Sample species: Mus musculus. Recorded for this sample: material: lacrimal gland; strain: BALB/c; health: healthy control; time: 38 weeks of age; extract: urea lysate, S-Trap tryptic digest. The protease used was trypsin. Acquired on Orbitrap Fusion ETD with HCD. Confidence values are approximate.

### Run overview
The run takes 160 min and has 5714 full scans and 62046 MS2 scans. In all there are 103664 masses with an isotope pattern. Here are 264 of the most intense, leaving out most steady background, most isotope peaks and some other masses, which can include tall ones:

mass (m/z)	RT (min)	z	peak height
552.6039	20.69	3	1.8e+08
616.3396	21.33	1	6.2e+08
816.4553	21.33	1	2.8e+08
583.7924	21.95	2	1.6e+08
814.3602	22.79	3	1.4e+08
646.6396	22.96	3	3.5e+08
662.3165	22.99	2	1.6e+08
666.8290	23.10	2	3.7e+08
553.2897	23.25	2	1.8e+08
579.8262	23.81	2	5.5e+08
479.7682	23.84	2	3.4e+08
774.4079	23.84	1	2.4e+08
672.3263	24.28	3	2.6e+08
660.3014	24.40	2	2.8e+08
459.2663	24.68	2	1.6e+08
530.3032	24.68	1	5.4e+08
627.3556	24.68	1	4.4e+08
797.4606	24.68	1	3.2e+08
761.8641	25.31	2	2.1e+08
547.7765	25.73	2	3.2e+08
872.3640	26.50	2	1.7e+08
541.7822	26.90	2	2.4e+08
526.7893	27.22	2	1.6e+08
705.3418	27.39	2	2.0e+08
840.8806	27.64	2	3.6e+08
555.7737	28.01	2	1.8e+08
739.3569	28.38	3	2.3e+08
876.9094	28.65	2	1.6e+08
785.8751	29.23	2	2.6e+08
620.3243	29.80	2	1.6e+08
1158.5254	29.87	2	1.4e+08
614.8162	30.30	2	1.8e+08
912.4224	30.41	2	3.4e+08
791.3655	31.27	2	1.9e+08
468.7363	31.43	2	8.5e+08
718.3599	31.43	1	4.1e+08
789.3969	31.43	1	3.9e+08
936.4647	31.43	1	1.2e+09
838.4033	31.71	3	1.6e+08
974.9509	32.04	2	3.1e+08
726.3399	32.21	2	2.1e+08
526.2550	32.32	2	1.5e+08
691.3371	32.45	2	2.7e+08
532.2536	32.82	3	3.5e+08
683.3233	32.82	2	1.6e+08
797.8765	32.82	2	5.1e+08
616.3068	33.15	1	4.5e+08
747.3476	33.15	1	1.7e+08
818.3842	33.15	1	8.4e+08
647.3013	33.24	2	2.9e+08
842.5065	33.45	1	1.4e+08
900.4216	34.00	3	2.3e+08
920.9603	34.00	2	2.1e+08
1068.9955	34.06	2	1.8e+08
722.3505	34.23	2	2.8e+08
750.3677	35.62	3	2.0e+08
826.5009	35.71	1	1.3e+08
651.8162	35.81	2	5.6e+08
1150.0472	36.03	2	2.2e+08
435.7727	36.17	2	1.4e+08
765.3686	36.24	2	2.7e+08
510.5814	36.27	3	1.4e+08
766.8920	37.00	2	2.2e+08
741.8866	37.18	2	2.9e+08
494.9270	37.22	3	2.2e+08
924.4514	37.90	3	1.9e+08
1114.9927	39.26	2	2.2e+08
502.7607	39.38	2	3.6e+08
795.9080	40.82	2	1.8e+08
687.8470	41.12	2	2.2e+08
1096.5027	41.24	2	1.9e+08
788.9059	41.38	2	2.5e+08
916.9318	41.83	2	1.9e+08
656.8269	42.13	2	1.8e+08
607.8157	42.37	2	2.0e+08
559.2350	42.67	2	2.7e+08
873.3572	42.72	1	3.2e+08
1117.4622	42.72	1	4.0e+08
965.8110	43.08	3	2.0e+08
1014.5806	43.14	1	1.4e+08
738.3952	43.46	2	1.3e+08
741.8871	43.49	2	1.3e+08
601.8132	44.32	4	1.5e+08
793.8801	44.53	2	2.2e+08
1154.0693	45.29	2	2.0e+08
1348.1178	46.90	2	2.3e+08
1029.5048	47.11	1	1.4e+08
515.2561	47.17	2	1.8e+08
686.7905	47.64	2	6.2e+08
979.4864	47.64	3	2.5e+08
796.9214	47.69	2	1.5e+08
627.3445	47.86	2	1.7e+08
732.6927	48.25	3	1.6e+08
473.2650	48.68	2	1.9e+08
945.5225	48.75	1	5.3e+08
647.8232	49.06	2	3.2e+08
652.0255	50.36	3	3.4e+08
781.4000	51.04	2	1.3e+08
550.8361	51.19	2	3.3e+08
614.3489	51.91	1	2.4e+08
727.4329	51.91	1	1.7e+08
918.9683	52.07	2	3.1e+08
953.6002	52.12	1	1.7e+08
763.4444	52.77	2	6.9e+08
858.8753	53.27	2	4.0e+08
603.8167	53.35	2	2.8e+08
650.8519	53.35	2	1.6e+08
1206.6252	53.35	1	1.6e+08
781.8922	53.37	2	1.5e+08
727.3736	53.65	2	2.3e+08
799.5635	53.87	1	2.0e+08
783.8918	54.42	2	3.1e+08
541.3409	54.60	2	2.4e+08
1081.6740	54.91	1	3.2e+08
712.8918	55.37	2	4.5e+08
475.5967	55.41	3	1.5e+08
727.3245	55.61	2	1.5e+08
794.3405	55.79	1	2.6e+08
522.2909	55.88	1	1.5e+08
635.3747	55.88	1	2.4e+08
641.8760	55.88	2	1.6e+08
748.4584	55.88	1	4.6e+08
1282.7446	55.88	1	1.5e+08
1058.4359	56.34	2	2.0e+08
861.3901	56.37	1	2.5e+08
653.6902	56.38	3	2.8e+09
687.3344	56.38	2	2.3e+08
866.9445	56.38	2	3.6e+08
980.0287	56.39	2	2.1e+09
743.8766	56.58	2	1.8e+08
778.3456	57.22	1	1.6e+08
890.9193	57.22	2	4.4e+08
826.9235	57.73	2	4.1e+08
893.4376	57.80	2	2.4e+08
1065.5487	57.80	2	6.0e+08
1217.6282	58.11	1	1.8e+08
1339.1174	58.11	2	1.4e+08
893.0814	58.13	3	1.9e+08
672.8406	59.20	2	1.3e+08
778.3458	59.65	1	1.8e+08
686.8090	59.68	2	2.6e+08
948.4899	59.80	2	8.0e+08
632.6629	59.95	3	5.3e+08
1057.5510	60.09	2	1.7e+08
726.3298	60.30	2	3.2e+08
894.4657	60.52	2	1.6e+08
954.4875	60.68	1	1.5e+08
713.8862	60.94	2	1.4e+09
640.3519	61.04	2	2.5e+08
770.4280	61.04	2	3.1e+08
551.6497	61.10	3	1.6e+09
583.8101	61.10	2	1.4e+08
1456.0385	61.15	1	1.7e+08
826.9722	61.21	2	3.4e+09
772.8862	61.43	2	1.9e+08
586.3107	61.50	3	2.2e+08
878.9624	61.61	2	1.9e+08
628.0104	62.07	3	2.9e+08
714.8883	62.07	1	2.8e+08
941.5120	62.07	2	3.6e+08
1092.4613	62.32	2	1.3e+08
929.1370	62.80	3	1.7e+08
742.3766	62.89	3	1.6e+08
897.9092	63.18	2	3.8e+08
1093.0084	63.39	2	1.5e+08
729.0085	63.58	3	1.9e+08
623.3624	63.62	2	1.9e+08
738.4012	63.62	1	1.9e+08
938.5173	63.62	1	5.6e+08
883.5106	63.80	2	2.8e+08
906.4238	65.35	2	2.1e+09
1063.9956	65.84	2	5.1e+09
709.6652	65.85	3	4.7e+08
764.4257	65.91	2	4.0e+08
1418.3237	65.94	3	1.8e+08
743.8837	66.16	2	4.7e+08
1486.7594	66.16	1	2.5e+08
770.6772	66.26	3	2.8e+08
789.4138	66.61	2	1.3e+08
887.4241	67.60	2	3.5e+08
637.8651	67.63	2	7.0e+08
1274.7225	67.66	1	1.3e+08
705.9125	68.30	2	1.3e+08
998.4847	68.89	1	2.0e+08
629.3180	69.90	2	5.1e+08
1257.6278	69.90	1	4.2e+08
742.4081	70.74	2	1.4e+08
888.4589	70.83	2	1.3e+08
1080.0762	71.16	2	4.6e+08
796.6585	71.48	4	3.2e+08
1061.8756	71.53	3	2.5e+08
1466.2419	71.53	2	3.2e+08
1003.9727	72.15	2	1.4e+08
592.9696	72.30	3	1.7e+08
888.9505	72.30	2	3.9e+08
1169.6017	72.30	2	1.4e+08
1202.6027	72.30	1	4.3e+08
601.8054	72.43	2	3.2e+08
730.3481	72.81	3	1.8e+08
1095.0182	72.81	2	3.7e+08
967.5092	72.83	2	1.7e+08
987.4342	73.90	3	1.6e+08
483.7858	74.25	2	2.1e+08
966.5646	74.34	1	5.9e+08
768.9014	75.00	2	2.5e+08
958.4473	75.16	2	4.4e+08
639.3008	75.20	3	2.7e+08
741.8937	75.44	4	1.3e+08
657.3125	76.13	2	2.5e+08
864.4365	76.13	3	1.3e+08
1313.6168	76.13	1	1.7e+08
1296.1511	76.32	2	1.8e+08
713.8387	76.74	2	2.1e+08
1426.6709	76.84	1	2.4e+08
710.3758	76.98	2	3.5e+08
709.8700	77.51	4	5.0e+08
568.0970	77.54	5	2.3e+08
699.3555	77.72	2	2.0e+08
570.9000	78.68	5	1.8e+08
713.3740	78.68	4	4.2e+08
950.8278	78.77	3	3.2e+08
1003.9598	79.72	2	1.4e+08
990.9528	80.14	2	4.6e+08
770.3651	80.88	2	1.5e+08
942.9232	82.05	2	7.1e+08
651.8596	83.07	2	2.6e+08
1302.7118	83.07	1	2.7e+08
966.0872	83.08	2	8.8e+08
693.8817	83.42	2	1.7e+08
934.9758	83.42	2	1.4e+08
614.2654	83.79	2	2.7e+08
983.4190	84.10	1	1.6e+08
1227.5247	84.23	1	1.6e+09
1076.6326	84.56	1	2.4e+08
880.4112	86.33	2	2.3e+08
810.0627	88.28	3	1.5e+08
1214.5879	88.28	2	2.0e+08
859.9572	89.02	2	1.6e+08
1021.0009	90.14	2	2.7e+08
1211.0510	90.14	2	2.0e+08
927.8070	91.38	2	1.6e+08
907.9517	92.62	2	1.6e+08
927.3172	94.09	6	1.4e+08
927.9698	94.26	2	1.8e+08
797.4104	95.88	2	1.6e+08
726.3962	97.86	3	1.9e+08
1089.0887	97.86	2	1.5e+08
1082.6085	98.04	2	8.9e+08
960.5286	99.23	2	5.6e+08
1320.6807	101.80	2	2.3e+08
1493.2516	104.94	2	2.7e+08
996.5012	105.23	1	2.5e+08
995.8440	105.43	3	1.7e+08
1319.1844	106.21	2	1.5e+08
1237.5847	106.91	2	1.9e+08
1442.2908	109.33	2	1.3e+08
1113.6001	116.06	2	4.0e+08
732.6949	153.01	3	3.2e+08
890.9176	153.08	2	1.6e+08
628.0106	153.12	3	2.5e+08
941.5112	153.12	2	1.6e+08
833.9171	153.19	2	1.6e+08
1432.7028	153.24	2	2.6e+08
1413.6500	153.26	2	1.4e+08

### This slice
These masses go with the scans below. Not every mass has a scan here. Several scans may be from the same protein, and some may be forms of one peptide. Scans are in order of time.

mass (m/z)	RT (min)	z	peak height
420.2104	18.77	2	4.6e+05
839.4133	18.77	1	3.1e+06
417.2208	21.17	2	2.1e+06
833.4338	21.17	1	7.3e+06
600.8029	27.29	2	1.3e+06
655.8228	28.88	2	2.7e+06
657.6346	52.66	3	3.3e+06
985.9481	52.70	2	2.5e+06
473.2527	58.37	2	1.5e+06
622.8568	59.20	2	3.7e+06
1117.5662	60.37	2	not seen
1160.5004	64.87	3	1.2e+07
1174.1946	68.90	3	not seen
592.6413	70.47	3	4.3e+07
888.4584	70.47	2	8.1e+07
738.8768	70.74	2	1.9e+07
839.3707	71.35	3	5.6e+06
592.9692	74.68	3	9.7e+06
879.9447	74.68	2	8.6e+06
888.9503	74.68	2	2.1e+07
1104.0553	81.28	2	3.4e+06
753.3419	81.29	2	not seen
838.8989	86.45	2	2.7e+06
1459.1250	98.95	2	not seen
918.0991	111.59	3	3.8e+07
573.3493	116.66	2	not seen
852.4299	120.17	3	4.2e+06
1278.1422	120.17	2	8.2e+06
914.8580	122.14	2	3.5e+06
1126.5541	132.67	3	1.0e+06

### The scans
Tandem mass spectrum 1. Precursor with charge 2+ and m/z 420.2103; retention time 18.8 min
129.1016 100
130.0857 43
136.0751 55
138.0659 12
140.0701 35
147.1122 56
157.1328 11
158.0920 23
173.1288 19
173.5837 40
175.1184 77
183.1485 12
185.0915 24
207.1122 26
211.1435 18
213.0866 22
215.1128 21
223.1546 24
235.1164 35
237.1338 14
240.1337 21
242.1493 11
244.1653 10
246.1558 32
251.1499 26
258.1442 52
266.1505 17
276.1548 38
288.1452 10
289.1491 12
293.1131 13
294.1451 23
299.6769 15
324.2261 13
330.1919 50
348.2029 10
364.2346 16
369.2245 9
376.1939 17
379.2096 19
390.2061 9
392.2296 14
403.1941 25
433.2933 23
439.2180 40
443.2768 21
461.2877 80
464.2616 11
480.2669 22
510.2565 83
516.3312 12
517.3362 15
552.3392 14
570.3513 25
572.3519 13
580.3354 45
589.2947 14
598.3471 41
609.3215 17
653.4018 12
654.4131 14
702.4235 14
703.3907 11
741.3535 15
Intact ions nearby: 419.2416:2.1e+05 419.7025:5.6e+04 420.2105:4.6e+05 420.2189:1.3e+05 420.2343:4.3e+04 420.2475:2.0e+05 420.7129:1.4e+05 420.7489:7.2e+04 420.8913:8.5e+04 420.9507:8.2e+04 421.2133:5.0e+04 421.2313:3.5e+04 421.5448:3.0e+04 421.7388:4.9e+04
Fragment assignments: 147.1122: y1, 276.1548: y2, 439.2180: y3, 510.2565: y4, 609.3215: y5, 129.1016: y1-H2O, 130.0857: y1-NH3, 258.1442: y2-H2O, 213.0866: b2-H2O, 136.0751: imm. Y
Possible sequences:
1. ETVAYEK, firm, 99%
Protein: Secretoglobin family 2B member 24 (Scgb2b24, Q7M747)

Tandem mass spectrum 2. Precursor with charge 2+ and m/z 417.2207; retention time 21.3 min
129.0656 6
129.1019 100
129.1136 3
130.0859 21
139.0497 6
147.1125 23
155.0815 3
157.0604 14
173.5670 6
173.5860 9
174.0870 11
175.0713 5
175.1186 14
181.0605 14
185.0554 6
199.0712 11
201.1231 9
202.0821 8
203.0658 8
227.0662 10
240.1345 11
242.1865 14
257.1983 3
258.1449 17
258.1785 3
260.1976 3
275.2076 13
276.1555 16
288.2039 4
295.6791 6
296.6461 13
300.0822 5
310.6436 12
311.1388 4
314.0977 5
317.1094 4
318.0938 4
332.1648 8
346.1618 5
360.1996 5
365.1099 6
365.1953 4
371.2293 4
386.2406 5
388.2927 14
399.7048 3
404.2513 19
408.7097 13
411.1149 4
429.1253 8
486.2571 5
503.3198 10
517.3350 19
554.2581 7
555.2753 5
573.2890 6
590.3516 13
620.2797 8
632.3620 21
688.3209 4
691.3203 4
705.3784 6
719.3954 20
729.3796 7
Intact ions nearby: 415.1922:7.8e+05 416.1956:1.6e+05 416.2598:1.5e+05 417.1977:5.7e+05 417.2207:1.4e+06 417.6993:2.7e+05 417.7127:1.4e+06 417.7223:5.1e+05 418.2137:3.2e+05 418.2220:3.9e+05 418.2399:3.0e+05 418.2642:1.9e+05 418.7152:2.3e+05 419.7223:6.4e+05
Fragment assignments: 147.1125: y1, 275.2076: y2, 404.2513: y3, 517.3350: y4, 632.3620: y5, 719.3954: y6, 360.1996: y6^2, 202.0821: b2, 317.1094: b3, 129.1019: y1-H2O, 130.0859: y1-NH3, 257.1983: y2-H2O, 258.1785: y2-NH3, 386.2406: y3-H2O, 185.0554: b2-NH3, 300.0822: b3-NH3, 174.0870: a2, 408.7097: p-NH3^2, 371.2293: internal LEK, 486.2571: internal DLEK
Possible sequences:
1. NSDLEKK, good, 95%
Protein: Serine/threonine-protein kinase tousled-like 2 (Tlk2, O55047)

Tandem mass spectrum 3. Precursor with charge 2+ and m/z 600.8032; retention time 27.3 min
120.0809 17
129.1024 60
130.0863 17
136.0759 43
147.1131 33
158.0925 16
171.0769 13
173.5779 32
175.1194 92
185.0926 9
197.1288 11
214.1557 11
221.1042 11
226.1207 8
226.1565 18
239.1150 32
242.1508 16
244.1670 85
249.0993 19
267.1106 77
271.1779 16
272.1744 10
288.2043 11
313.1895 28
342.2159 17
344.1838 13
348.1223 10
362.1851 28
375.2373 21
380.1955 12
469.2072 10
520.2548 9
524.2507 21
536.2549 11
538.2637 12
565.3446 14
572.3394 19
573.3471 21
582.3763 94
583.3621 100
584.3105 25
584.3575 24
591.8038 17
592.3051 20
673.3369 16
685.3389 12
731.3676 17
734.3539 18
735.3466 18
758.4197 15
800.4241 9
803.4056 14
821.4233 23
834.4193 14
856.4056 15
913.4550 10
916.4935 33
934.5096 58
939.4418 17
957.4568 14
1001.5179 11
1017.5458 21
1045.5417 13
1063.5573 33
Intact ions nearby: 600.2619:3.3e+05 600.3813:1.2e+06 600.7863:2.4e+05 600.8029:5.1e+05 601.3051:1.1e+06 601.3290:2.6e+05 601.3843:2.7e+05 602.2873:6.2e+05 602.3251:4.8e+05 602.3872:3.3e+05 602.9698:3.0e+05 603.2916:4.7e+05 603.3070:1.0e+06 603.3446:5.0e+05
Fragment assignments: 147.1131: y1, 244.1670: y2, 821.4233: y8, 934.5096: y9, 1063.5573: y10, 267.1106: b2, 380.1955: b3, 538.2637: b5, 685.3389: b6, 856.4056: b8, 957.4568: b9, 129.1024: y1-H2O, 130.0863: y1-NH3, 226.1565: y2-H2O, 803.4056: y8-H2O, 916.4935: y9-H2O, 1045.5417: y10-H2O, 249.0993: b2-H2O, 362.1851: b3-H2O, 520.2548: b5-H2O, 939.4418: b9-H2O, 239.1150: a2, 591.8038: p-H2O^2, 592.3051: p-NH3^2, 120.0809: imm. F
Possible sequences:
1. HELSAFNGTPK, firm, 99%
Protein: Secretoglobin family 2B member 24 (Scgb2b24, Q7M747)

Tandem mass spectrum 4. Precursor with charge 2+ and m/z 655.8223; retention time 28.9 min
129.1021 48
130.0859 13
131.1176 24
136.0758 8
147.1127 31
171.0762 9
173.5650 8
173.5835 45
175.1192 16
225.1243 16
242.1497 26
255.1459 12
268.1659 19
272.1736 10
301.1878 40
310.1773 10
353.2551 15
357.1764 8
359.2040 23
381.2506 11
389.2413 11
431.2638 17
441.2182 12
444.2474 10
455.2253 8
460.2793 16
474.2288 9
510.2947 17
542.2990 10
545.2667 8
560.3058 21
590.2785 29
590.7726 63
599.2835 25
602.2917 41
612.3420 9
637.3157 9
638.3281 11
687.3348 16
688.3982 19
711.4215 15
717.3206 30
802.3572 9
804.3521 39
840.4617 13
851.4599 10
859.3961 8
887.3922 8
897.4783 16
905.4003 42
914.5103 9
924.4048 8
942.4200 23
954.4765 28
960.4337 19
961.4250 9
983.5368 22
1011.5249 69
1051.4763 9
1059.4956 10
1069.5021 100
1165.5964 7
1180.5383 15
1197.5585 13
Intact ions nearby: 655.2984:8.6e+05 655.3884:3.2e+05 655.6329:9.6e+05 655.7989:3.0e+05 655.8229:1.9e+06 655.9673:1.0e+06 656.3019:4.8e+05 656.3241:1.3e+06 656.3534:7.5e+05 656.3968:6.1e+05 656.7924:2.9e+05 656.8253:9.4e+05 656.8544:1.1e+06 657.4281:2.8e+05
Fragment assignments: 147.1127: y1, 431.2638: y4, 560.3058: y5, 688.3982: y6, 851.4599: y7, 954.4765: y8, 1069.5021: y9, 1197.5585: y10, 599.2835: y10^2, 242.1497: b2, 357.1764: b3, 129.1021: y1-H2O, 130.0859: y1-NH3, 542.2990: y5-H2O, 1051.4763: y9-H2O, 1180.5383: y10-NH3, 590.2785: y10-H2O^2, 590.7726: y10-NH3^2, 225.1243: b2-NH3, 136.0758: imm. Y
Possible sequences:
1. IQDCYKEQGVK, firm, 99%
Protein: Secretoglobin family 2B member 24 (Scgb2b24, Q7M747)

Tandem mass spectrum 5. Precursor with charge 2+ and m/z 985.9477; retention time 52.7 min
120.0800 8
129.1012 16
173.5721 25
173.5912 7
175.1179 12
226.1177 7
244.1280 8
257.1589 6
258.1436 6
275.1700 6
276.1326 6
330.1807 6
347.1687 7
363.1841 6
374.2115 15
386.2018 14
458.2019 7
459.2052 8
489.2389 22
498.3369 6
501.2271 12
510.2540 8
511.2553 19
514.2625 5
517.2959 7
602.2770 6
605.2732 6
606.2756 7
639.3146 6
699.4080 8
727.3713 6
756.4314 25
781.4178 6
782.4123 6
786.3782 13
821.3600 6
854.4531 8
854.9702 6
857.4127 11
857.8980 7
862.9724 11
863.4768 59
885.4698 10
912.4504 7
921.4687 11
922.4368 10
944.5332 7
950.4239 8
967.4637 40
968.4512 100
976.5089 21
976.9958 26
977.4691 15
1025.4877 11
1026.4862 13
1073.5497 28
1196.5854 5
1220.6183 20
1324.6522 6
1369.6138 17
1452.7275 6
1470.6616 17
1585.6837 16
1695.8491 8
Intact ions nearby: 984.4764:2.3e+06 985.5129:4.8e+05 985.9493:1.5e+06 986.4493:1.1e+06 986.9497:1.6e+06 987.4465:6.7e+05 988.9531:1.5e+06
Fragment assignments: 175.1179: y1, 699.4080: y6, 756.4314: y7, 885.4698: y8, 1073.5497: y10, 1220.6183: y11, 1369.6138: y12, 1470.6616: y13, 1585.6837: y14, 950.4239: y17^2, 386.2018: b4, 501.2271: b5, 602.2770: b6, 120.0800: imm. F
Possible sequences:
1. AADKDTC(mmts)FSTEGPNLVTR, firm, 99%
Protein: Albumin (Alb, P07724)

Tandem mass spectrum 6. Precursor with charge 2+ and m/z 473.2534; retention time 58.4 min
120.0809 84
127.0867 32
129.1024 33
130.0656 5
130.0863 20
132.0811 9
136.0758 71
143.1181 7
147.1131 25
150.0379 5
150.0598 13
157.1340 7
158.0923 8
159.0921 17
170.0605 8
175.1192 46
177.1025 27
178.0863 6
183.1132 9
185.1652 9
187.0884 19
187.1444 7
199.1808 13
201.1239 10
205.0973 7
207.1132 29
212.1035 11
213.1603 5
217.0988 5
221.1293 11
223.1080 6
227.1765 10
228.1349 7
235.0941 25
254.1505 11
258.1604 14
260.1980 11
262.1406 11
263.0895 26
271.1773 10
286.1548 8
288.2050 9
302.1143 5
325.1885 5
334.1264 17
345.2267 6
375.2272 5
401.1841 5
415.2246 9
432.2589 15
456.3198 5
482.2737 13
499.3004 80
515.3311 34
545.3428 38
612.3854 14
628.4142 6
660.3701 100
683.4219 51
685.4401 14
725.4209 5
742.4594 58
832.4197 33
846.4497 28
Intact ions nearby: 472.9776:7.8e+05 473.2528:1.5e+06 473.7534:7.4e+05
Fragment assignments: 175.1192: y1, 288.2050: y2, 499.3004: y4, 612.3854: y5, 683.4219: y6, 832.4197: y7, 263.0895: b2, 334.1264: b3, 158.0923: y1-NH3, 271.1773: y2-NH3, 482.2737: y4-NH3, 235.0941: a2, 325.1885: internal IPN
Possible sequences:
1. LC(mmts)AIPNLR, firm, 99%
Protein: Albumin (Alb, P07724)
Looks chimeric with: GFGGIGGILR, charge 2, m/z 473.78; its peaks: 205.0973: b2, 515.3311: y5, 628.4142: y6, 685.4401: y7, 742.4594: y8

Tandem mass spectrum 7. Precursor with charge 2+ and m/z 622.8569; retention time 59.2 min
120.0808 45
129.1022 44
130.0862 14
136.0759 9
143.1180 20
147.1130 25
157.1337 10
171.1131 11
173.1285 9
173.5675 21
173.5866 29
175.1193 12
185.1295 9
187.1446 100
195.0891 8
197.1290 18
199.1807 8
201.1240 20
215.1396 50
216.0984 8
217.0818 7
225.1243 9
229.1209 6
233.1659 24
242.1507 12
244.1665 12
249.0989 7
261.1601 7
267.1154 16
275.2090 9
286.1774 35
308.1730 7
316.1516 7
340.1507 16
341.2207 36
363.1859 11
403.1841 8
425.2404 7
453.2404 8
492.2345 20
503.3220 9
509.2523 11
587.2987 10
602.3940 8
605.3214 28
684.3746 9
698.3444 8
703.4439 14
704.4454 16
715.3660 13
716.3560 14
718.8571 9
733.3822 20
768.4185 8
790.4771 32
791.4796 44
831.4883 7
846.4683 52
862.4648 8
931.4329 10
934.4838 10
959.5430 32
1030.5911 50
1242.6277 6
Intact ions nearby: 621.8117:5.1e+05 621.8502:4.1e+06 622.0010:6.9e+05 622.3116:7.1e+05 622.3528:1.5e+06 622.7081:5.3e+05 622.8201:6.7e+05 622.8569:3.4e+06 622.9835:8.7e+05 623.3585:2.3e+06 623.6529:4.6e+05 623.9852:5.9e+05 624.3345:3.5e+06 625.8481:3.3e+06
Fragment assignments: 147.1130: y1, 363.1859: y3, 492.2345: y4, 605.3214: y5, 733.3822: y6, 846.4683: y7, 959.5430: y8, 1030.5911: y9, 215.1396: b2, 286.1774: b3, 129.1022: y1-H2O, 130.0862: y1-NH3, 587.2987: y5-H2O, 715.3660: y6-H2O, 716.3560: y6-NH3, 197.1290: b2-H2O, 187.1446: a2, 157.1337: internal LA-CO, 185.1295: internal LA, 217.0818: internal ES, 242.1507: internal LQ
Possible sequences:
1. TLAILQIESEK, firm, 99%
Protein: NADH dehydrogenase [ubiquinone] 1 beta subcomplex subunit 5, mitochondrial (Ndufb5, Q9CQH3)

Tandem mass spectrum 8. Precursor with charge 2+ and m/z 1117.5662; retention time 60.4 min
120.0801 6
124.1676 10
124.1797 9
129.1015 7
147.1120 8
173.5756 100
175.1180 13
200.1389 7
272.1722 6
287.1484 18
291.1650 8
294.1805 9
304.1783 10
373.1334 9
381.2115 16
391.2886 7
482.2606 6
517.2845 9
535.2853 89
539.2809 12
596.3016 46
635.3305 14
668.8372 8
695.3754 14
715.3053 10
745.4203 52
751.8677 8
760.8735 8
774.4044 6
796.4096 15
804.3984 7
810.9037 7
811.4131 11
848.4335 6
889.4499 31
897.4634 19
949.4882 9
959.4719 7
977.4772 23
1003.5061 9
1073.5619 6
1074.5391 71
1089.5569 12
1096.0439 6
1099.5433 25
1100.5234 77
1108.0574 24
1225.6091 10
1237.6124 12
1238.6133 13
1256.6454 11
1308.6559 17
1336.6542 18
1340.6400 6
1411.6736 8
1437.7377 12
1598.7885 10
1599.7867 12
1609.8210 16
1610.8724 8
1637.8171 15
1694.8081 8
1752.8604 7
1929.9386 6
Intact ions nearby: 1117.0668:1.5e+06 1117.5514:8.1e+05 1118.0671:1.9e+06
Fragment assignments: 147.1120: y1, 294.1805: y2, 381.2115: y3, 482.2606: y4, 539.2809: y5, 596.3016: y6, 695.3754: y7, 796.4096: y8, 897.4634: y9, 1256.6454: y12, 1598.7885: y16, 1929.9386: y19, 304.1783: b2, 635.3305: b5, 977.4772: b9, 1074.5391: b10, 1237.6124: b11, 1336.6542: b12, 668.8372: b12^2, 1437.7377: b13, 1637.8171: b15, 129.1015: y1-H2O, 287.1484: b2-NH3, 959.4719: b9-H2O, 760.8735: b14-H2O^2, 810.9037: b15-NH3^2, 949.4882: a9, 1609.8210: a15, 1108.0574: p-H2O^2, 120.0801: imm. F, 1238.6133: b11 iso1, 1599.7867: y16 iso1
Possible sequences:
1. FRPSFPASSPYVTTVGGTSFK with an M+1 precursor, good, 90%
Protein: Tripeptidyl-peptidase 1 (Tpp1, O89023)

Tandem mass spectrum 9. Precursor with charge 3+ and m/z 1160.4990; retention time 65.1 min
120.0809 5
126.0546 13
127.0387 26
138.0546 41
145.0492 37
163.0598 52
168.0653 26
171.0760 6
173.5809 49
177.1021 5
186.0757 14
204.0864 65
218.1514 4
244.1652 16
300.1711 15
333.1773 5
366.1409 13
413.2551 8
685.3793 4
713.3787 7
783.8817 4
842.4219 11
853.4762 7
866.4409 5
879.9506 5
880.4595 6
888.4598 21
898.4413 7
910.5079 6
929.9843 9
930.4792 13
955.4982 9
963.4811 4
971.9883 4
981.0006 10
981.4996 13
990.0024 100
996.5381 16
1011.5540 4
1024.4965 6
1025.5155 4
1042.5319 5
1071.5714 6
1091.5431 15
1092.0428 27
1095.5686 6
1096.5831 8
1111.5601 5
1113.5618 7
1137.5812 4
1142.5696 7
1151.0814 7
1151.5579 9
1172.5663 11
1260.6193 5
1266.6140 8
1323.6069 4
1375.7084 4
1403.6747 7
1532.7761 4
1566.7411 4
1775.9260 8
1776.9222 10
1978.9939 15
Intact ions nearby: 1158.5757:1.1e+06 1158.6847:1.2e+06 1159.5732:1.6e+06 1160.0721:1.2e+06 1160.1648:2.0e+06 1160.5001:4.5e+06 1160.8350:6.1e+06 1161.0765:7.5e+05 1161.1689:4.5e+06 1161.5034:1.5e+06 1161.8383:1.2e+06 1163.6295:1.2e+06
Fragment assignments: 244.1652: y2, 300.1711: b2, 413.2551: b3, 713.3787: b5, 842.4219: b6, 955.4982: b7, 1042.5319: b8, 1113.5618: b9, 1260.6193: b10, 1532.7761: b13, 1095.5686: b9-H2O, 685.3793: a5, 138.0546: HexNAc fragment oxonium, 168.0653: HexNAc-2H2O oxonium, 186.0757: HexNAc-H2O oxonium, 204.0864: HexNAc oxonium, 366.1409: HexHexNAc oxonium, 888.4598: Y0^2, 990.0024: Y1^2, 1091.5431: Y2^2, 1172.5663: Y3^2, 1775.9260: Y0, 1978.9939: Y1, 120.0809: imm. F, 1092.0428: Y2^2 iso1, 1776.9222: Y0 iso1
Possible sequences:
1. LWLYHELSAFN(HexNAc2Hex8)GTPK with an M+1 precursor, good, 90%
Protein: Secretoglobin family 2B member 24 (Scgb2b24, Q7M747)

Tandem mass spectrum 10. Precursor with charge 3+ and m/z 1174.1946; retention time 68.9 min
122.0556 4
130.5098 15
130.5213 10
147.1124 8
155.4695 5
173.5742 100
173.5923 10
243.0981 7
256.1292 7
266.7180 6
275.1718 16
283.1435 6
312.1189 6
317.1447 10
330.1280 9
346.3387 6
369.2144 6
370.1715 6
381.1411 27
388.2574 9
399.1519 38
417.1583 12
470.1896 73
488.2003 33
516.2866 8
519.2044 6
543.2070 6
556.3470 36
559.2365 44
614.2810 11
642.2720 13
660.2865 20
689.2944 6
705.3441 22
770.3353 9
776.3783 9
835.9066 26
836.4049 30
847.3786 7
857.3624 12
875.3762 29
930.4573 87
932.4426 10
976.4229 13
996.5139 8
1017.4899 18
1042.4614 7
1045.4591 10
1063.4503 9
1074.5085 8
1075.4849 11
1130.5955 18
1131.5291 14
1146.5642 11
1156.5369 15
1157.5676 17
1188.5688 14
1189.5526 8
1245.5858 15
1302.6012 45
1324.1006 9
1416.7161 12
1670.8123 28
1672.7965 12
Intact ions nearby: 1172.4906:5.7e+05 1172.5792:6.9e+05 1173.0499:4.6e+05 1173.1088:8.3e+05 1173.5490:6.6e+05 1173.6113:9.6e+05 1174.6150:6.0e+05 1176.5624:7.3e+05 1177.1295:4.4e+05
Fragment assignments: 147.1124: y1, 275.1718: y3, 388.2574: y4, 556.3470: y6, 705.3441: y7, 776.3783: y8, 930.4573: y10, 1017.4899: y11, 1074.5085: y12, 1131.5291: y13, 1245.5858: y15, 1302.6012: y16, 1670.8123: y20, 835.9066: y20^2, 243.0981: b2, 330.1280: b3, 417.1583: b4, 488.2003: b5, 559.2365: b6, 660.2865: b7, 875.3762: b9, 614.2810: y15-H2O^2, 312.1189: b3-H2O, 399.1519: b4-H2O, 470.1896: b5-H2O, 642.2720: b7-H2O, 770.3353: b8-H2O, 857.3624: b9-H2O, 847.3786: a9, 256.1292: internal PSA, 317.1447: internal TQS, 369.2144: internal PSAL, 543.2070: internal PGAC(mmts)PA, 836.4049: y20^2 iso1
Possible sequences:
1. (ac)-AESSAATQSPSVSSSSSGAEPSALGGGGGSPGAC(mmts)PALGAK, firm, 99%
Protein: Reticulon-3 (Rtn3, Q9ES97)

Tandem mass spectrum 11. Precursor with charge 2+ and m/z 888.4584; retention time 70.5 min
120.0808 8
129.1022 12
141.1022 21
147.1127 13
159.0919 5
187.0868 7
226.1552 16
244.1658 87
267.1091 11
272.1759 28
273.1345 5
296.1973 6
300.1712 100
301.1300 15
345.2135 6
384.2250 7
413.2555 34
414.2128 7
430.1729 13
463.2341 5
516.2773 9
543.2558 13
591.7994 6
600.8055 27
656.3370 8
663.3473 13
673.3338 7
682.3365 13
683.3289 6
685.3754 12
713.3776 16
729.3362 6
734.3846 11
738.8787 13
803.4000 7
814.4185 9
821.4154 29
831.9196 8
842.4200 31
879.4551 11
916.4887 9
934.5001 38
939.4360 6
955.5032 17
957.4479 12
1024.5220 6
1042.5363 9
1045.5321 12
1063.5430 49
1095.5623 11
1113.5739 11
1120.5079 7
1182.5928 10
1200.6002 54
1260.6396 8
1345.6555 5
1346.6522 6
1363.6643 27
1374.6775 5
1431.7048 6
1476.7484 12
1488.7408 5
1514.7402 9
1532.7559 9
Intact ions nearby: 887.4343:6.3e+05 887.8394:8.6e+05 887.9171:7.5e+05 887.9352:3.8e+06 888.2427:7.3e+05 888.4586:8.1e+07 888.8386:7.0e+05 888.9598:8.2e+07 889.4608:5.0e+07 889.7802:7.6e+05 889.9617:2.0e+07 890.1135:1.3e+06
Against scan 3, the neutral mass is about 575.31 Da heavier. Recurring here: that scan's y1, y2, y8, y9 and y10. Shifted by that mass: that scan's b2 to 842.4200 (b6 here), b3 to 955.5032 (b7 here), b5 to 1113.5739 (b9 here), b6 to 1260.6396 (b10 here), b8 to 1431.7048 (b12 here).
Fragment assignments: 147.1127: y1, 244.1658: y2, 345.2135: y3, 516.2773: y5, 663.3473: y6, 734.3846: y7, 821.4154: y8, 934.5001: y9, 1063.5430: y10, 1200.6002: y11, 600.8055: y11^2, 1363.6643: y12, 682.3365: y12^2, 1476.7484: y13, 738.8787: y13^2, 831.9196: y14^2, 300.1712: b2, 413.2555: b3, 713.3776: b5, 842.4200: b6, 955.5032: b7, 1042.5363: b8, 1113.5739: b9, 1260.6396: b10, 1374.6775: b11, 1431.7048: b12, 1532.7559: b13, 129.1022: y1-H2O, 226.1552: y2-H2O, 384.2250: y4-H2O, 803.4000: y8-H2O, 916.4887: y9-H2O, 1045.5321: y10-H2O, 1182.5928: y11-H2O, 591.7994: y11-H2O^2, 1345.6555: y12-H2O, 673.3338: y12-H2O^2, 1024.5220: b8-H2O, 1095.5623: b9-H2O, 1514.7402: b13-H2O, 272.1759: a2, 879.4551: p-H2O^2, 267.1091: internal HE, 273.1345: internal YH-CO, 301.1300: internal YH, 414.2128: internal LYH, 430.1729: internal YHE, 463.2341: internal WLY, 543.2558: internal LYHE, 120.0808: imm. F, 159.0919: imm. W, 1346.6522: y12-H2O iso1
Possible sequences:
1. LWLYHELSAFNGTPK, firm, 99%
Protein: Secretoglobin family 2B member 24 (Scgb2b24, Q7M747)

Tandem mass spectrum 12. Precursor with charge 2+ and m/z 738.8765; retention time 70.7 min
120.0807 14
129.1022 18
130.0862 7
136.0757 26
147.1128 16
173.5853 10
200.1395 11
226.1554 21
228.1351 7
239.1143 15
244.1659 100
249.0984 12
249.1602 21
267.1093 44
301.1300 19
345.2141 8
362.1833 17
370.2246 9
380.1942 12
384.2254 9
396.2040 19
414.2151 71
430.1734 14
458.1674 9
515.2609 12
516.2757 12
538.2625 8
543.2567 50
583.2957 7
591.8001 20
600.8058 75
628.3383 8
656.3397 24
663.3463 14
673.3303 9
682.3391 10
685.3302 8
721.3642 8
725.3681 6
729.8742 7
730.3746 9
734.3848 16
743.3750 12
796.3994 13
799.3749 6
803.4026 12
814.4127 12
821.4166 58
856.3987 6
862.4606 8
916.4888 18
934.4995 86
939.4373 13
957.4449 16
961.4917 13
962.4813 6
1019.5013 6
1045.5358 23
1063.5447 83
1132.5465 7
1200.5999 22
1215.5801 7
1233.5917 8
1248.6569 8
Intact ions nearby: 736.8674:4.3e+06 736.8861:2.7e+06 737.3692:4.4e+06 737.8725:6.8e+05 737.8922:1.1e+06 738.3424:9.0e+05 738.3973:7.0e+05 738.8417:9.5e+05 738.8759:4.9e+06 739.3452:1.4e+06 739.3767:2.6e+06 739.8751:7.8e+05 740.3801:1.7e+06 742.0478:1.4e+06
Relative to scan 3, the neutral mass is about 276.15 Da heavier. The peaks in common include that scan's y1, y2, y8, y9 and y10. Shifted by that mass: that scan's b2 to 543.2567 (b4 here), b3 to 656.3397 (b5 here), b5 to 814.4127 (b7 here), b8 to 1132.5465 (b10 here), b9 to 1233.5917 (b11 here).
Fragment assignments: 147.1128: y1, 244.1659: y2, 345.2141: y3, 516.2757: y5, 663.3463: y6, 734.3848: y7, 821.4166: y8, 934.4995: y9, 1063.5447: y10, 1200.5999: y11, 600.8058: y11^2, 682.3391: y12^2, 414.2151: b3, 543.2567: b4, 656.3397: b5, 743.3750: b6, 814.4127: b7, 538.2625: b9^2, 1132.5465: b10, 1233.5917: b11, 129.1022: y1-H2O, 130.0862: y1-NH3, 226.1554: y2-H2O, 384.2254: y4-H2O, 803.4026: y8-H2O, 916.4888: y9-H2O, 1045.5358: y10-H2O, 591.8001: y11-H2O^2, 673.3303: y12-H2O^2, 396.2040: b3-H2O, 725.3681: b6-H2O, 796.3994: b7-H2O, 1215.5801: b11-H2O, 249.1602: a2, 515.2609: a4, 729.8742: p-H2O^2, 239.1143: internal HE-CO, 249.0984: internal HE-H2O, 267.1093: internal HE, 301.1300: internal YH, 362.1833: internal HEL-H2O, 380.1942: internal HEL, 430.1734: internal YHE, 120.0807: imm. F, 136.0757: imm. Y, 730.3746: p-H2O^2 iso1
Possible sequences:
1. LYHELSAFNGTPK, firm, 99%
Protein: Secretoglobin family 2B member 24 (Scgb2b24, Q7M747)

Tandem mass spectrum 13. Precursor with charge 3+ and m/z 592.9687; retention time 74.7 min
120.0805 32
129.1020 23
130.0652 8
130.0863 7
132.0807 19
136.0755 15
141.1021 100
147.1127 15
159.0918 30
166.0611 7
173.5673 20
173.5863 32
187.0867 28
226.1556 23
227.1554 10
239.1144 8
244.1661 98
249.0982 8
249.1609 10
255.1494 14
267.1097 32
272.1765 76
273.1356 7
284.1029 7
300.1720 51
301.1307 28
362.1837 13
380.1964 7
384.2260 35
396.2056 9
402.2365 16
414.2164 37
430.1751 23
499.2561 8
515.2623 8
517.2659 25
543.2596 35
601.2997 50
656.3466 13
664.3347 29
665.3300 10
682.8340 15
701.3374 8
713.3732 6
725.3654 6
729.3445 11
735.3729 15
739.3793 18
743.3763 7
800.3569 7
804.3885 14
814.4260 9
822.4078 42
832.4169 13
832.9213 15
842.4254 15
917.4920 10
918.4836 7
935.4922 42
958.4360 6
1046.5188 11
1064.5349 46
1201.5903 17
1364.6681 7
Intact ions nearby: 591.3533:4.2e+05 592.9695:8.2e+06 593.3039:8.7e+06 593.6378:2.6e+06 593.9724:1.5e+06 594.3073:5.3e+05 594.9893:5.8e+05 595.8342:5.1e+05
Relative to scan 11, this peptide measures about 0.98 Da heavier. Recurring here: that scan's b2, b5, b6, y1 and y2. Moved by the same mass: that scan's y5 to 517.2659, y6 to 664.3347, y7 to 735.3729, y8 to 822.4078, y9 to 935.4922.
Fragment assignments: 147.1127: y1, 244.1661: y2, 402.2365: y4, 517.2659: y5, 664.3347: y6, 735.3729: y7, 822.4078: y8, 935.4922: y9, 1064.5349: y10, 1201.5903: y11, 601.2997: y11^2, 1364.6681: y12, 682.8340: y12^2, 739.3793: y13^2, 832.4169: y14^2, 300.1720: b2, 713.3732: b5, 842.4254: b6, 129.1020: y1-H2O, 130.0863: y1-NH3, 226.1556: y2-H2O, 384.2260: y4-H2O, 499.2561: y5-H2O, 804.3885: y8-H2O, 917.4920: y9-H2O, 1046.5188: y10-H2O, 272.1765: a2, 814.4260: a6, 239.1144: internal HE-CO, 249.0982: internal HE-H2O, 267.1097: internal HE, 273.1356: internal YH-CO, 301.1307: internal YH, 362.1837: internal HEL-H2O, 380.1964: internal HEL, 414.2164: internal LYH, 430.1751: internal YHE, 543.2596: internal LYHE, 120.0805: imm. F, 136.0755: imm. Y, 159.0918: imm. W, 832.9213: y14^2 iso1
Possible sequences:
1. LWLYHELSAFN(deam)GTPK, firm, 99%
Protein: Secretoglobin family 2B member 24 (Scgb2b24, Q7M747)

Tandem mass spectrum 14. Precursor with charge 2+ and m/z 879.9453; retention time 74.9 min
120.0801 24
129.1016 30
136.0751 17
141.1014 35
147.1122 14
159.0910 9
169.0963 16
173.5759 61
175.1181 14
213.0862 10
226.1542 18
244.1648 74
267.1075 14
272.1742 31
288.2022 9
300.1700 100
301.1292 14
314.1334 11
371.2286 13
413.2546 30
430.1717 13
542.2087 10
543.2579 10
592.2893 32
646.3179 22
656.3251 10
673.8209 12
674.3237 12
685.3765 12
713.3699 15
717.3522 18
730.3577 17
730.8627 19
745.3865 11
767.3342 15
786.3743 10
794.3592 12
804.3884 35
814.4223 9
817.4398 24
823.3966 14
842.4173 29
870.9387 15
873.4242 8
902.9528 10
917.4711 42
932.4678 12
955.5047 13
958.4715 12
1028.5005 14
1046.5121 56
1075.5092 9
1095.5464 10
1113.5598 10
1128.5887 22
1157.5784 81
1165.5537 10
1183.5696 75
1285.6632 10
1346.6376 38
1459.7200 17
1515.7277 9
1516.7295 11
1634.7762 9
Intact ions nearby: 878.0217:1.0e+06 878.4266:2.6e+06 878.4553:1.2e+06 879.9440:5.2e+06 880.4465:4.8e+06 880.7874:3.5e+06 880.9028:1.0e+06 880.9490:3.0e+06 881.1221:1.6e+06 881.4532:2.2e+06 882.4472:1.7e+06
Relative to scan 11, the neutral mass is about 17.03 Da lighter. Shared peaks include scan 11's b2, b3, b5, b6, b7, b9, y1 and y2. Moved by the same mass: scan 11's b13 to 1515.7277, y6 to 646.3179, y7 to 717.3522, y8 to 804.3884, y9 to 917.4711.
Fragment assignments: 147.1122: y1, 244.1648: y2, 646.3179: y6, 717.3522: y7, 804.3884: y8, 917.4711: y9, 1046.5121: y10, 1183.5696: y11, 592.2893: y11^2, 1346.6376: y12, 673.8209: y12^2, 1459.7200: y13, 730.3577: y13^2, 823.3966: y14^2, 300.1700: b2, 413.2546: b3, 713.3699: b5, 842.4173: b6, 955.5047: b7, 1113.5598: b9, 1515.7277: b13, 129.1016: y1-H2O, 226.1542: y2-H2O, 786.3743: y8-H2O, 1028.5005: y10-H2O, 1165.5537: y11-H2O, 1095.5464: b9-H2O, 272.1742: a2, 685.3765: a5, 814.4223: a6, 870.9387: p-H2O^2, 267.1075: internal HE, 301.1292: internal YH, 430.1717: internal YHE, 543.2579: internal LYHE, 120.0801: imm. F, 136.0751: imm. Y, 159.0910: imm. W, 674.3237: y12^2 iso1, 730.8627: y13^2 iso1, 1516.7295: b13 iso1
Possible sequences:
1. LWLYHELSAFN(-nh3)GTPK, fair, 70%
Protein: Secretoglobin family 2B member 24 (Scgb2b24, Q7M747), if the peptide is right

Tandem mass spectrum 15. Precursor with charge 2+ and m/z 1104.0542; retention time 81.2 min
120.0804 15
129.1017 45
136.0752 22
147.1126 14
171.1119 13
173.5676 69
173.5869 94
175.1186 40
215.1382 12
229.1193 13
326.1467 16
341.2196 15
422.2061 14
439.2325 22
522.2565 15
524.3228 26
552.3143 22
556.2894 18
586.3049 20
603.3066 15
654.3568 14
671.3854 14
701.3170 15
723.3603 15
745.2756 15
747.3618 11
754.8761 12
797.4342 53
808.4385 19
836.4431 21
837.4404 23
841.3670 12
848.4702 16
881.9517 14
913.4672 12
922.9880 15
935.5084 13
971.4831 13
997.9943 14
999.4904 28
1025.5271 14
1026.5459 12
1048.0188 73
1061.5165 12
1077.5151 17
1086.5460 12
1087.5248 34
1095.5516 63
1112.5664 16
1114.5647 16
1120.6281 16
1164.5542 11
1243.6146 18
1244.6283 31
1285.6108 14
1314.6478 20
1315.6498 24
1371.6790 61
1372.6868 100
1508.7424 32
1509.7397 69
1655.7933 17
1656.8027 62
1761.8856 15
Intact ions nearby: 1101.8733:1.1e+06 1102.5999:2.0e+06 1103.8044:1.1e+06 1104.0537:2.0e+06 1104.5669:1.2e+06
Fragment assignments: 175.1186: y1, 556.2894: y4, 797.4342: y6, 1025.5271: y8, 1112.5664: y9, 1243.6146: y10, 1314.6478: y11, 1371.6790: y12, 1508.7424: y13, 754.8761: y13^2, 1655.7933: y14, 439.2325: b5, 552.3143: b6, 836.4431: b8, 1095.5516: b11, 422.2061: b5-NH3, 1077.5151: b11-H2O, 1164.5542: b12-H2O, 524.3228: a6, 326.1467: internal PGGN, 120.0804: imm. F, 136.0752: imm. Y, 837.4404: b8 iso1, 1315.6498: y11 iso1, 1372.6868: y12 iso1
Possible sequences:
1. LPGGNIFHGAMSLDQLYFAR, firm, 99%
Protein: Pyridine nucleotide-disulfide oxidoreductase domain-containing protein 2 (Pyroxd2, Q3U4I7)

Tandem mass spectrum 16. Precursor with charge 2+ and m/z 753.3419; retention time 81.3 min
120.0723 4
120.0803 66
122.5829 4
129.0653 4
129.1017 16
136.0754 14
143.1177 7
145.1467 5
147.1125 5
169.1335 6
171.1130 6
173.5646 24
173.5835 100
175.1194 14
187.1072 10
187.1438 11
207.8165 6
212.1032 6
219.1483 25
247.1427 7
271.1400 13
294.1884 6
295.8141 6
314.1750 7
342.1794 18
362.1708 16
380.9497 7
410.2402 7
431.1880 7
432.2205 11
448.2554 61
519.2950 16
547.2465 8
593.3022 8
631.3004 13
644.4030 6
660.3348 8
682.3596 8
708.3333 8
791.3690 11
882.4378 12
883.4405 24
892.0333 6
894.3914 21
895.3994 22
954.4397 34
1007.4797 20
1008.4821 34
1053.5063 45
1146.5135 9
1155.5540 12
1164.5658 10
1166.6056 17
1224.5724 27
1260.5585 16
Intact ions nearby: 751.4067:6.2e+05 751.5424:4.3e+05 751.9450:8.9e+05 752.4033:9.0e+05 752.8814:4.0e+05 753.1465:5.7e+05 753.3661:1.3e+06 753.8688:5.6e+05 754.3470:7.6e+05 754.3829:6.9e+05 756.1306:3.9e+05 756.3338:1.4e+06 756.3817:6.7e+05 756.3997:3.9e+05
Fragment assignments: 147.1125: y1, 448.2554: y4, 519.2950: y5, 682.3596: y6, 882.4378: y8, 247.1427: b2, 362.1708: b3, 129.1017: y1-H2O, 219.1483: a2, 120.0803: imm. F, 136.0754: imm. Y
Possible sequences:
1. VFDC(mmts)IEAYAPGFK, firm, 99%
Protein: Pyridine nucleotide-disulfide oxidoreductase domain-containing protein 2 (Pyroxd2, Q3U4I7)

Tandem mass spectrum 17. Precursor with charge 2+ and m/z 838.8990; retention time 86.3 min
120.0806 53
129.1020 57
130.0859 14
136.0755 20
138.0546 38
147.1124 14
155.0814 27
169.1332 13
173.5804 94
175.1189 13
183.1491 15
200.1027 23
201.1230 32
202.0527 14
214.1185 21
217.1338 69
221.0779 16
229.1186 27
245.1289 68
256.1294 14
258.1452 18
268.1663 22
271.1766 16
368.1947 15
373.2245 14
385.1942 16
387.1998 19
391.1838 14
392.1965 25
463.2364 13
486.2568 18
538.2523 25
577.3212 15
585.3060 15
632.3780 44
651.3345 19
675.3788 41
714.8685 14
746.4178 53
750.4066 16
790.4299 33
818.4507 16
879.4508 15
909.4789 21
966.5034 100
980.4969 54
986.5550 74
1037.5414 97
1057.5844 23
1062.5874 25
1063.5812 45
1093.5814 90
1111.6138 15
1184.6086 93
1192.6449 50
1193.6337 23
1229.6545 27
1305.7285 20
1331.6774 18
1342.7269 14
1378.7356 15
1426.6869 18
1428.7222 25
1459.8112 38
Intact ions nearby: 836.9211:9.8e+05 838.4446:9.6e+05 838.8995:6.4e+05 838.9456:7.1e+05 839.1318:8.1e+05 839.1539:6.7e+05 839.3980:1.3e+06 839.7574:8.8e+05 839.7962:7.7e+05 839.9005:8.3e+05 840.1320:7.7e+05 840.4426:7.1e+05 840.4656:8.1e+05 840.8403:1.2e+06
Fragment assignments: 175.1189: y1, 675.3788: y7, 746.4178: y8, 909.4789: y9, 966.5034: y10, 1037.5414: y11, 1184.6086: y12, 1331.6774: y13, 1428.7222: y14, 714.8685: y14^2, 221.0779: a2, 258.1452: internal ISG, 392.1965: internal PFF, 463.2364: internal PFFA, 120.0806: imm. F, 136.0755: imm. Y
Possible sequences:
1. C(mmts)VPFFAGYAGVISGSR, firm, 99%
Protein: Secretoglobin family 2B member 24 (Scgb2b24, Q7M747)

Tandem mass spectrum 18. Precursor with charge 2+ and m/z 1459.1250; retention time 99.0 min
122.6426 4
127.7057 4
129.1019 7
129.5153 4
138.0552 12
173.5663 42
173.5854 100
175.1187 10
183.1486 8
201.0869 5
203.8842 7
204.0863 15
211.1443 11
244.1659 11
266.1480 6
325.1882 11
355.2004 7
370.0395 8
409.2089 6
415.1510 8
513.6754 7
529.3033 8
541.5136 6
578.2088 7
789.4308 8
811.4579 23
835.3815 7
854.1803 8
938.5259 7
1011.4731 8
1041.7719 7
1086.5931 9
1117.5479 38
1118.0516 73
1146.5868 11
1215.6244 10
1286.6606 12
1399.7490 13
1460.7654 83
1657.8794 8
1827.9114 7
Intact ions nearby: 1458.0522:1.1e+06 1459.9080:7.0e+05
Fragment assignments: 244.1659: y2, 811.4579: y7, 1086.5931: y9, 1215.6244: y10, 1286.6606: y11, 1399.7490: y12, 1117.5479: y20^2, 370.0395: b3, 129.1019: y1-H2O, 355.2004: y3-H2O, 266.1480: internal PPA, 578.2088: internal PPAC(mmts)Y, 1118.0516: y20^2 iso1
Possible sequences:
1. C(mmts)C(mmts)AEANPPAC(mmts)YGTVLAEFQPLVEEPK, good, 90%
Protein: Albumin (Alb, P07724)

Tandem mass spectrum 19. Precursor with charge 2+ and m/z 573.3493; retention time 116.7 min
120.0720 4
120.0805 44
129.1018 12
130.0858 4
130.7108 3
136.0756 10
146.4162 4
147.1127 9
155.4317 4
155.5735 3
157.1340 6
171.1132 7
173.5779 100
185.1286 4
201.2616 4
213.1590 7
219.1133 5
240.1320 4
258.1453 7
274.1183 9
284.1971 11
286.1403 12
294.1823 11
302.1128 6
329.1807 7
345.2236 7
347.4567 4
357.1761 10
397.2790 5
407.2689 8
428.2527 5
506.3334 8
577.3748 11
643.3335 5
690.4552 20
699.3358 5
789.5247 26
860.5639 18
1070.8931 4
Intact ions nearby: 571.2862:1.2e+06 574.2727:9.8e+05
Fragment assignments: 147.1127: y1, 407.2689: y3, 577.3748: y5, 690.4552: y6, 789.5247: y7, 860.5639: y8, 286.1403: b3, 357.1761: b4, 129.1018: y1-H2O, 130.0858: y1-NH3, 258.1453: a3, 329.1807: a4, 284.1971: internal LAV, 397.2790: internal LAVL, 120.0805: imm. F
Possible sequences:
1. DGLAVLGIFLK, firm, 99%
Protein: Carbonic anhydrase 2 (Ca2, P00920)

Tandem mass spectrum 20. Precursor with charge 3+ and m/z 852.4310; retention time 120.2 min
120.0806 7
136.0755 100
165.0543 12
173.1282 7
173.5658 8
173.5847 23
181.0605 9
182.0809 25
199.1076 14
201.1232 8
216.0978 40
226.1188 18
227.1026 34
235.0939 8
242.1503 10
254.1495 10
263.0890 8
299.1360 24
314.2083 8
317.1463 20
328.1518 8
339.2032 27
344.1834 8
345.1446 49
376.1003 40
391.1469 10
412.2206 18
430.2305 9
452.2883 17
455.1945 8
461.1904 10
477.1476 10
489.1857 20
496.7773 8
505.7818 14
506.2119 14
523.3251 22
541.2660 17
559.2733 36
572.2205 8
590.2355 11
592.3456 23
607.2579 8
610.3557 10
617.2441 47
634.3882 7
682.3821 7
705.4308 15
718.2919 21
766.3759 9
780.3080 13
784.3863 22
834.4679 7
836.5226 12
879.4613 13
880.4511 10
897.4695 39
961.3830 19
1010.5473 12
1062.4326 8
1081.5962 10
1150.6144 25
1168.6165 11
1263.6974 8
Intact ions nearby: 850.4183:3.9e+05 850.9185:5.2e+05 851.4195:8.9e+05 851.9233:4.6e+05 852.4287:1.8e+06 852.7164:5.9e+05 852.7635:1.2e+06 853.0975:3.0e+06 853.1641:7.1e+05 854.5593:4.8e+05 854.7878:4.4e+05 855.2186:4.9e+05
Fragment assignments: 182.0809: y1, 345.1446: y2, 961.3830: y7, 1062.4326: y8, 216.0978: b2, 317.1463: b3, 430.2305: b4, 559.2733: b5, 784.3863: b7, 897.4695: b8, 1010.5473: b9, 1081.5962: b10, 1168.6165: b11, 455.1945: y3-H2O, 299.1360: b3-H2O, 412.2206: b4-H2O, 541.2660: b5-H2O, 766.3759: b7-H2O, 879.4613: b8-H2O, 880.4511: b8-NH3, 1150.6144: b11-H2O, 1263.6974: b12-H2O, 173.1282: internal SI-CO, 199.1076: internal TP, 201.1232: internal SI, 226.1188: internal PQ, 227.1026: internal EP, 235.0939: internal C(mmts)L-CO, 242.1503: internal QI, 263.0890: internal C(mmts)L, 314.2083: internal SIL, 328.1518: internal TPE, 339.2032: internal PQI, 344.1834: internal TLE, 376.1003: internal PEC(mmts), 391.1469: internal C(mmts)LQ, 452.2883: internal PQIL, 477.1476: internal TPEC(mmts), 489.1857: internal PEC(mmts)L, 523.3251: internal PQILA, 610.3557: internal PQILAS, 617.2441: internal PEC(mmts)LQ, 780.3080: internal PEC(mmts)LQY, 136.0755: imm. Y
Possible sequences:
1. SQTLEPQILASILVTPEC(mmts)LQYY, firm, 99%
Protein: Secretoglobin family 2B member 24 (Scgb2b24, Q7M747)

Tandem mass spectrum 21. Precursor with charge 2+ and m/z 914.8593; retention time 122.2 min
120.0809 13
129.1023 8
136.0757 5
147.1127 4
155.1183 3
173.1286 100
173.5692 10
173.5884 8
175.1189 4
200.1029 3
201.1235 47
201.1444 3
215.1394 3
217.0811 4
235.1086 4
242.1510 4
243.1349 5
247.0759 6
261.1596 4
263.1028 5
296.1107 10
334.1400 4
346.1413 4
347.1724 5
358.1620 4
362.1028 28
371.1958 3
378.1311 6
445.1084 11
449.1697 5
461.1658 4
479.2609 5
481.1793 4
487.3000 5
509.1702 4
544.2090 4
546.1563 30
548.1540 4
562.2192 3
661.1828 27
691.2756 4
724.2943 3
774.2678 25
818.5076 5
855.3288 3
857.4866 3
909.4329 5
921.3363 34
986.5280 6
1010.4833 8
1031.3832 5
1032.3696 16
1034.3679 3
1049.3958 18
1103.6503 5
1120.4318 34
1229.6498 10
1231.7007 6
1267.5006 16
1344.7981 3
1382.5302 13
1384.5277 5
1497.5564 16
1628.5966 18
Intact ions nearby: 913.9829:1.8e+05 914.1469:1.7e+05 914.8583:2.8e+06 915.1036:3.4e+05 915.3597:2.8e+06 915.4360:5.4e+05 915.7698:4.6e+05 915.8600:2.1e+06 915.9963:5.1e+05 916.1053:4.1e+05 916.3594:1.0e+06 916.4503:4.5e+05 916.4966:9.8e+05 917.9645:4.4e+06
Fragment assignments: 147.1127: y1, 296.1107: y2, 445.1084: y3, 546.1563: y4, 661.1828: y5, 774.2678: y6, 921.3363: y7, 1049.3958: y8, 1120.4318: y9, 1267.5006: y10, 1382.5302: y11, 1497.5564: y12, 1628.5966: y13, 201.1235: b2, 562.2192: b5, 129.1023: y1-H2O, 1031.3832: y8-H2O, 1032.3696: y8-NH3, 855.3288: y14-H2O^2, 544.2090: b5-H2O, 691.2756: b6-H2O, 173.1286: a2, 200.1029: internal AQ, 217.0811: internal DT, 235.1086: internal DF-CO, 247.0759: internal MD, 261.1596: internal FL, 263.1028: internal DF, 334.1400: internal DFA, 346.1413: internal VMD, 347.1724: internal FAQ, 362.1028: internal MDD, 378.1311: internal DDF, 449.1697: internal DDFA, 509.1702: internal MDDF, 120.0809: imm. F
Possible sequences:
1. TVMDDFAQFLDTC(mmts)C(mmts)K, firm, 99%
Protein: Albumin (Alb, P07724)

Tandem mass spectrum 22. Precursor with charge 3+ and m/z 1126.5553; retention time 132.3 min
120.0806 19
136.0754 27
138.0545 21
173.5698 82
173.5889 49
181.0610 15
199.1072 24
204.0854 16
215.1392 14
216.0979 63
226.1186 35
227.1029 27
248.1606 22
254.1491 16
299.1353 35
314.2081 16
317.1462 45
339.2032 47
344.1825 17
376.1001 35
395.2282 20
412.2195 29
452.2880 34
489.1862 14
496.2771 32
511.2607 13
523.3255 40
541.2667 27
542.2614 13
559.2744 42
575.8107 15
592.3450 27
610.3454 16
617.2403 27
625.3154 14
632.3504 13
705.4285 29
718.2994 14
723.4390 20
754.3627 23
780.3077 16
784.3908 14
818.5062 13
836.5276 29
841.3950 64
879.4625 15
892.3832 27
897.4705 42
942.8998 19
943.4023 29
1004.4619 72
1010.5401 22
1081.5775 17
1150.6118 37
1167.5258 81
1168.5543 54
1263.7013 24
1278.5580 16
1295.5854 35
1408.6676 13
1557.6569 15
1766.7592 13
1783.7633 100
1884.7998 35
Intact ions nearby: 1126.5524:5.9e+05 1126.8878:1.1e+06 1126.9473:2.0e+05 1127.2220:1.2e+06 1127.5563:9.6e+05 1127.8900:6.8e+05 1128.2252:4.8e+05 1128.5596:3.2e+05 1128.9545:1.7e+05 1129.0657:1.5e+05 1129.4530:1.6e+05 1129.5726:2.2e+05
Relative to scan 20, the neutral mass is about 822.37 Da heavier. Shared peaks include scan 20's b2, b3, b5, b7, b8, b9 and b10. Moved by the same mass: that scan's y1 to 1004.4619 (y8 here), y2 to 1167.5258 (y9 here), y7 to 1783.7633 (y14 here), y8 to 1884.7998 (y15 here).
Fragment assignments: 248.1606: y2, 395.2282: y3, 496.2771: y4, 625.3154: y5, 754.3627: y6, 841.3950: y7, 1004.4619: y8, 1167.5258: y9, 1295.5854: y10, 1408.6676: y11, 1557.6569: y12, 1783.7633: y14, 892.3832: y14^2, 1884.7998: y15, 942.8998: y15^2, 216.0979: b2, 317.1462: b3, 559.2744: b5, 784.3908: b7, 897.4705: b8, 1010.5401: b9, 1081.5775: b10, 1278.5580: y10-NH3, 1766.7592: y14-NH3, 299.1353: b3-H2O, 412.2195: b4-H2O, 541.2667: b5-H2O, 879.4625: b8-H2O, 1150.6118: b11-H2O, 1263.7013: b12-H2O, 199.1072: internal TP, 215.1392: internal TL, 226.1186: internal PQ, 227.1029: internal EP, 314.2081: internal SIL, 339.2032: internal PQI, 344.1825: internal TLE, 376.1001: internal PEC(mmts), 452.2880: internal PQIL, 489.1862: internal PEC(mmts)L, 523.3255: internal PQILA, 617.2403: internal PEC(mmts)LQ, 780.3077: internal PEC(mmts)LQY, 120.0806: imm. F, 136.0754: imm. Y, 943.4023: y15^2 iso1
Possible sequences:
1. SQTLEPQILASILVTPEC(mmts)LQYYSEETFTK, firm, 99%
Protein: Secretoglobin family 2B member 24 (Scgb2b24, Q7M747)

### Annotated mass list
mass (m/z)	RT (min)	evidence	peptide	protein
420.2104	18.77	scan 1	ETVAYEK	Scgb2b24
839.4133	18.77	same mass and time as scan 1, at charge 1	ETVAYEK	Scgb2b24
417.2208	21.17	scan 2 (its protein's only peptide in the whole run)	NSDLEKK	Tlk2 (rests on one peptide)
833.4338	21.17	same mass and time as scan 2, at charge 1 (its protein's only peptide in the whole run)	NSDLEKK	Tlk2 (rests on one peptide)
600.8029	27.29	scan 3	HELSAFNGTPK	Scgb2b24
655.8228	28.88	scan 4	IQDCYKEQGVK	Scgb2b24
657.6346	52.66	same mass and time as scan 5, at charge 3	AADKDTC(mmts)FSTEGPNLVTR	Alb
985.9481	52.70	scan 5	AADKDTC(mmts)FSTEGPNLVTR	Alb
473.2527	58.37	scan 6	LC(mmts)AIPNLR	Alb
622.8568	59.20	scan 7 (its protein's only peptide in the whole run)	TLAILQIESEK	Ndufb5 (rests on one peptide)
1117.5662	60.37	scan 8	FRPSFPASSPYVTTVGGTSFK with an M+1 precursor	Tpp1
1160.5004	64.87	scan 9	LWLYHELSAFN(HexNAc2Hex8)GTPK with an M+1 precursor	Scgb2b24
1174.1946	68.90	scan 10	(ac)-AESSAATQSPSVSSSSSGAEPSALGGGGGSPGAC(mmts)PALGAK	Rtn3
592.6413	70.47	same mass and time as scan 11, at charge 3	LWLYHELSAFNGTPK	Scgb2b24
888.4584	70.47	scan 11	LWLYHELSAFNGTPK	Scgb2b24
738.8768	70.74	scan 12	LYHELSAFNGTPK	Scgb2b24
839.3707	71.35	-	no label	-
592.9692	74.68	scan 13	LWLYHELSAFN(deam)GTPK	Scgb2b24
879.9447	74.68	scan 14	LWLYHELSAFN(-nh3)GTPK (uncertain)	Scgb2b24, if the peptide is right
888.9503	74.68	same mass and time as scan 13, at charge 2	LWLYHELSAFN(deam)GTPK	Scgb2b24
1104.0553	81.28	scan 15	LPGGNIFHGAMSLDQLYFAR	Pyroxd2
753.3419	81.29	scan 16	VFDC(mmts)IEAYAPGFK	Pyroxd2
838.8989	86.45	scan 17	C(mmts)VPFFAGYAGVISGSR	Scgb2b24
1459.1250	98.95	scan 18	C(mmts)C(mmts)AEANPPAC(mmts)YGTVLAEFQPLVEEPK	Alb
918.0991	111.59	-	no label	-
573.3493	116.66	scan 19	DGLAVLGIFLK	Ca2
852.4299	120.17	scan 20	SQTLEPQILASILVTPEC(mmts)LQYY	Scgb2b24
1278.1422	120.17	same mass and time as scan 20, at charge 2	SQTLEPQILASILVTPEC(mmts)LQYY	Scgb2b24
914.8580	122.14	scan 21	TVMDDFAQFLDTC(mmts)C(mmts)K	Alb
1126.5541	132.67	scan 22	SQTLEPQILASILVTPEC(mmts)LQYYSEETFTK	Scgb2b24

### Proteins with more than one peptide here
- Scans 1, 3, 4, 9, 11, 12, 13, 17, 20 and 22: 8 peptides of Secretoglobin family 2B member 24 (Scgb2b24, Q7M747). These scans cover residues 24-101 of its 112 residues. Scan 14 may belong here too.
- Scans 5, 6, 18 and 21: 4 peptides of Albumin (Alb, P07724). These scans cover residues 98-105, 384-409 and 570-602 of its 608 residues.
- Scans 15 and 16: 2 peptides of Pyridine nucleotide-disulfide oxidoreductase domain-containing protein 2 (Pyroxd2, Q3U4I7). These scans cover residues 483-495 and 515-534 of its 581 residues.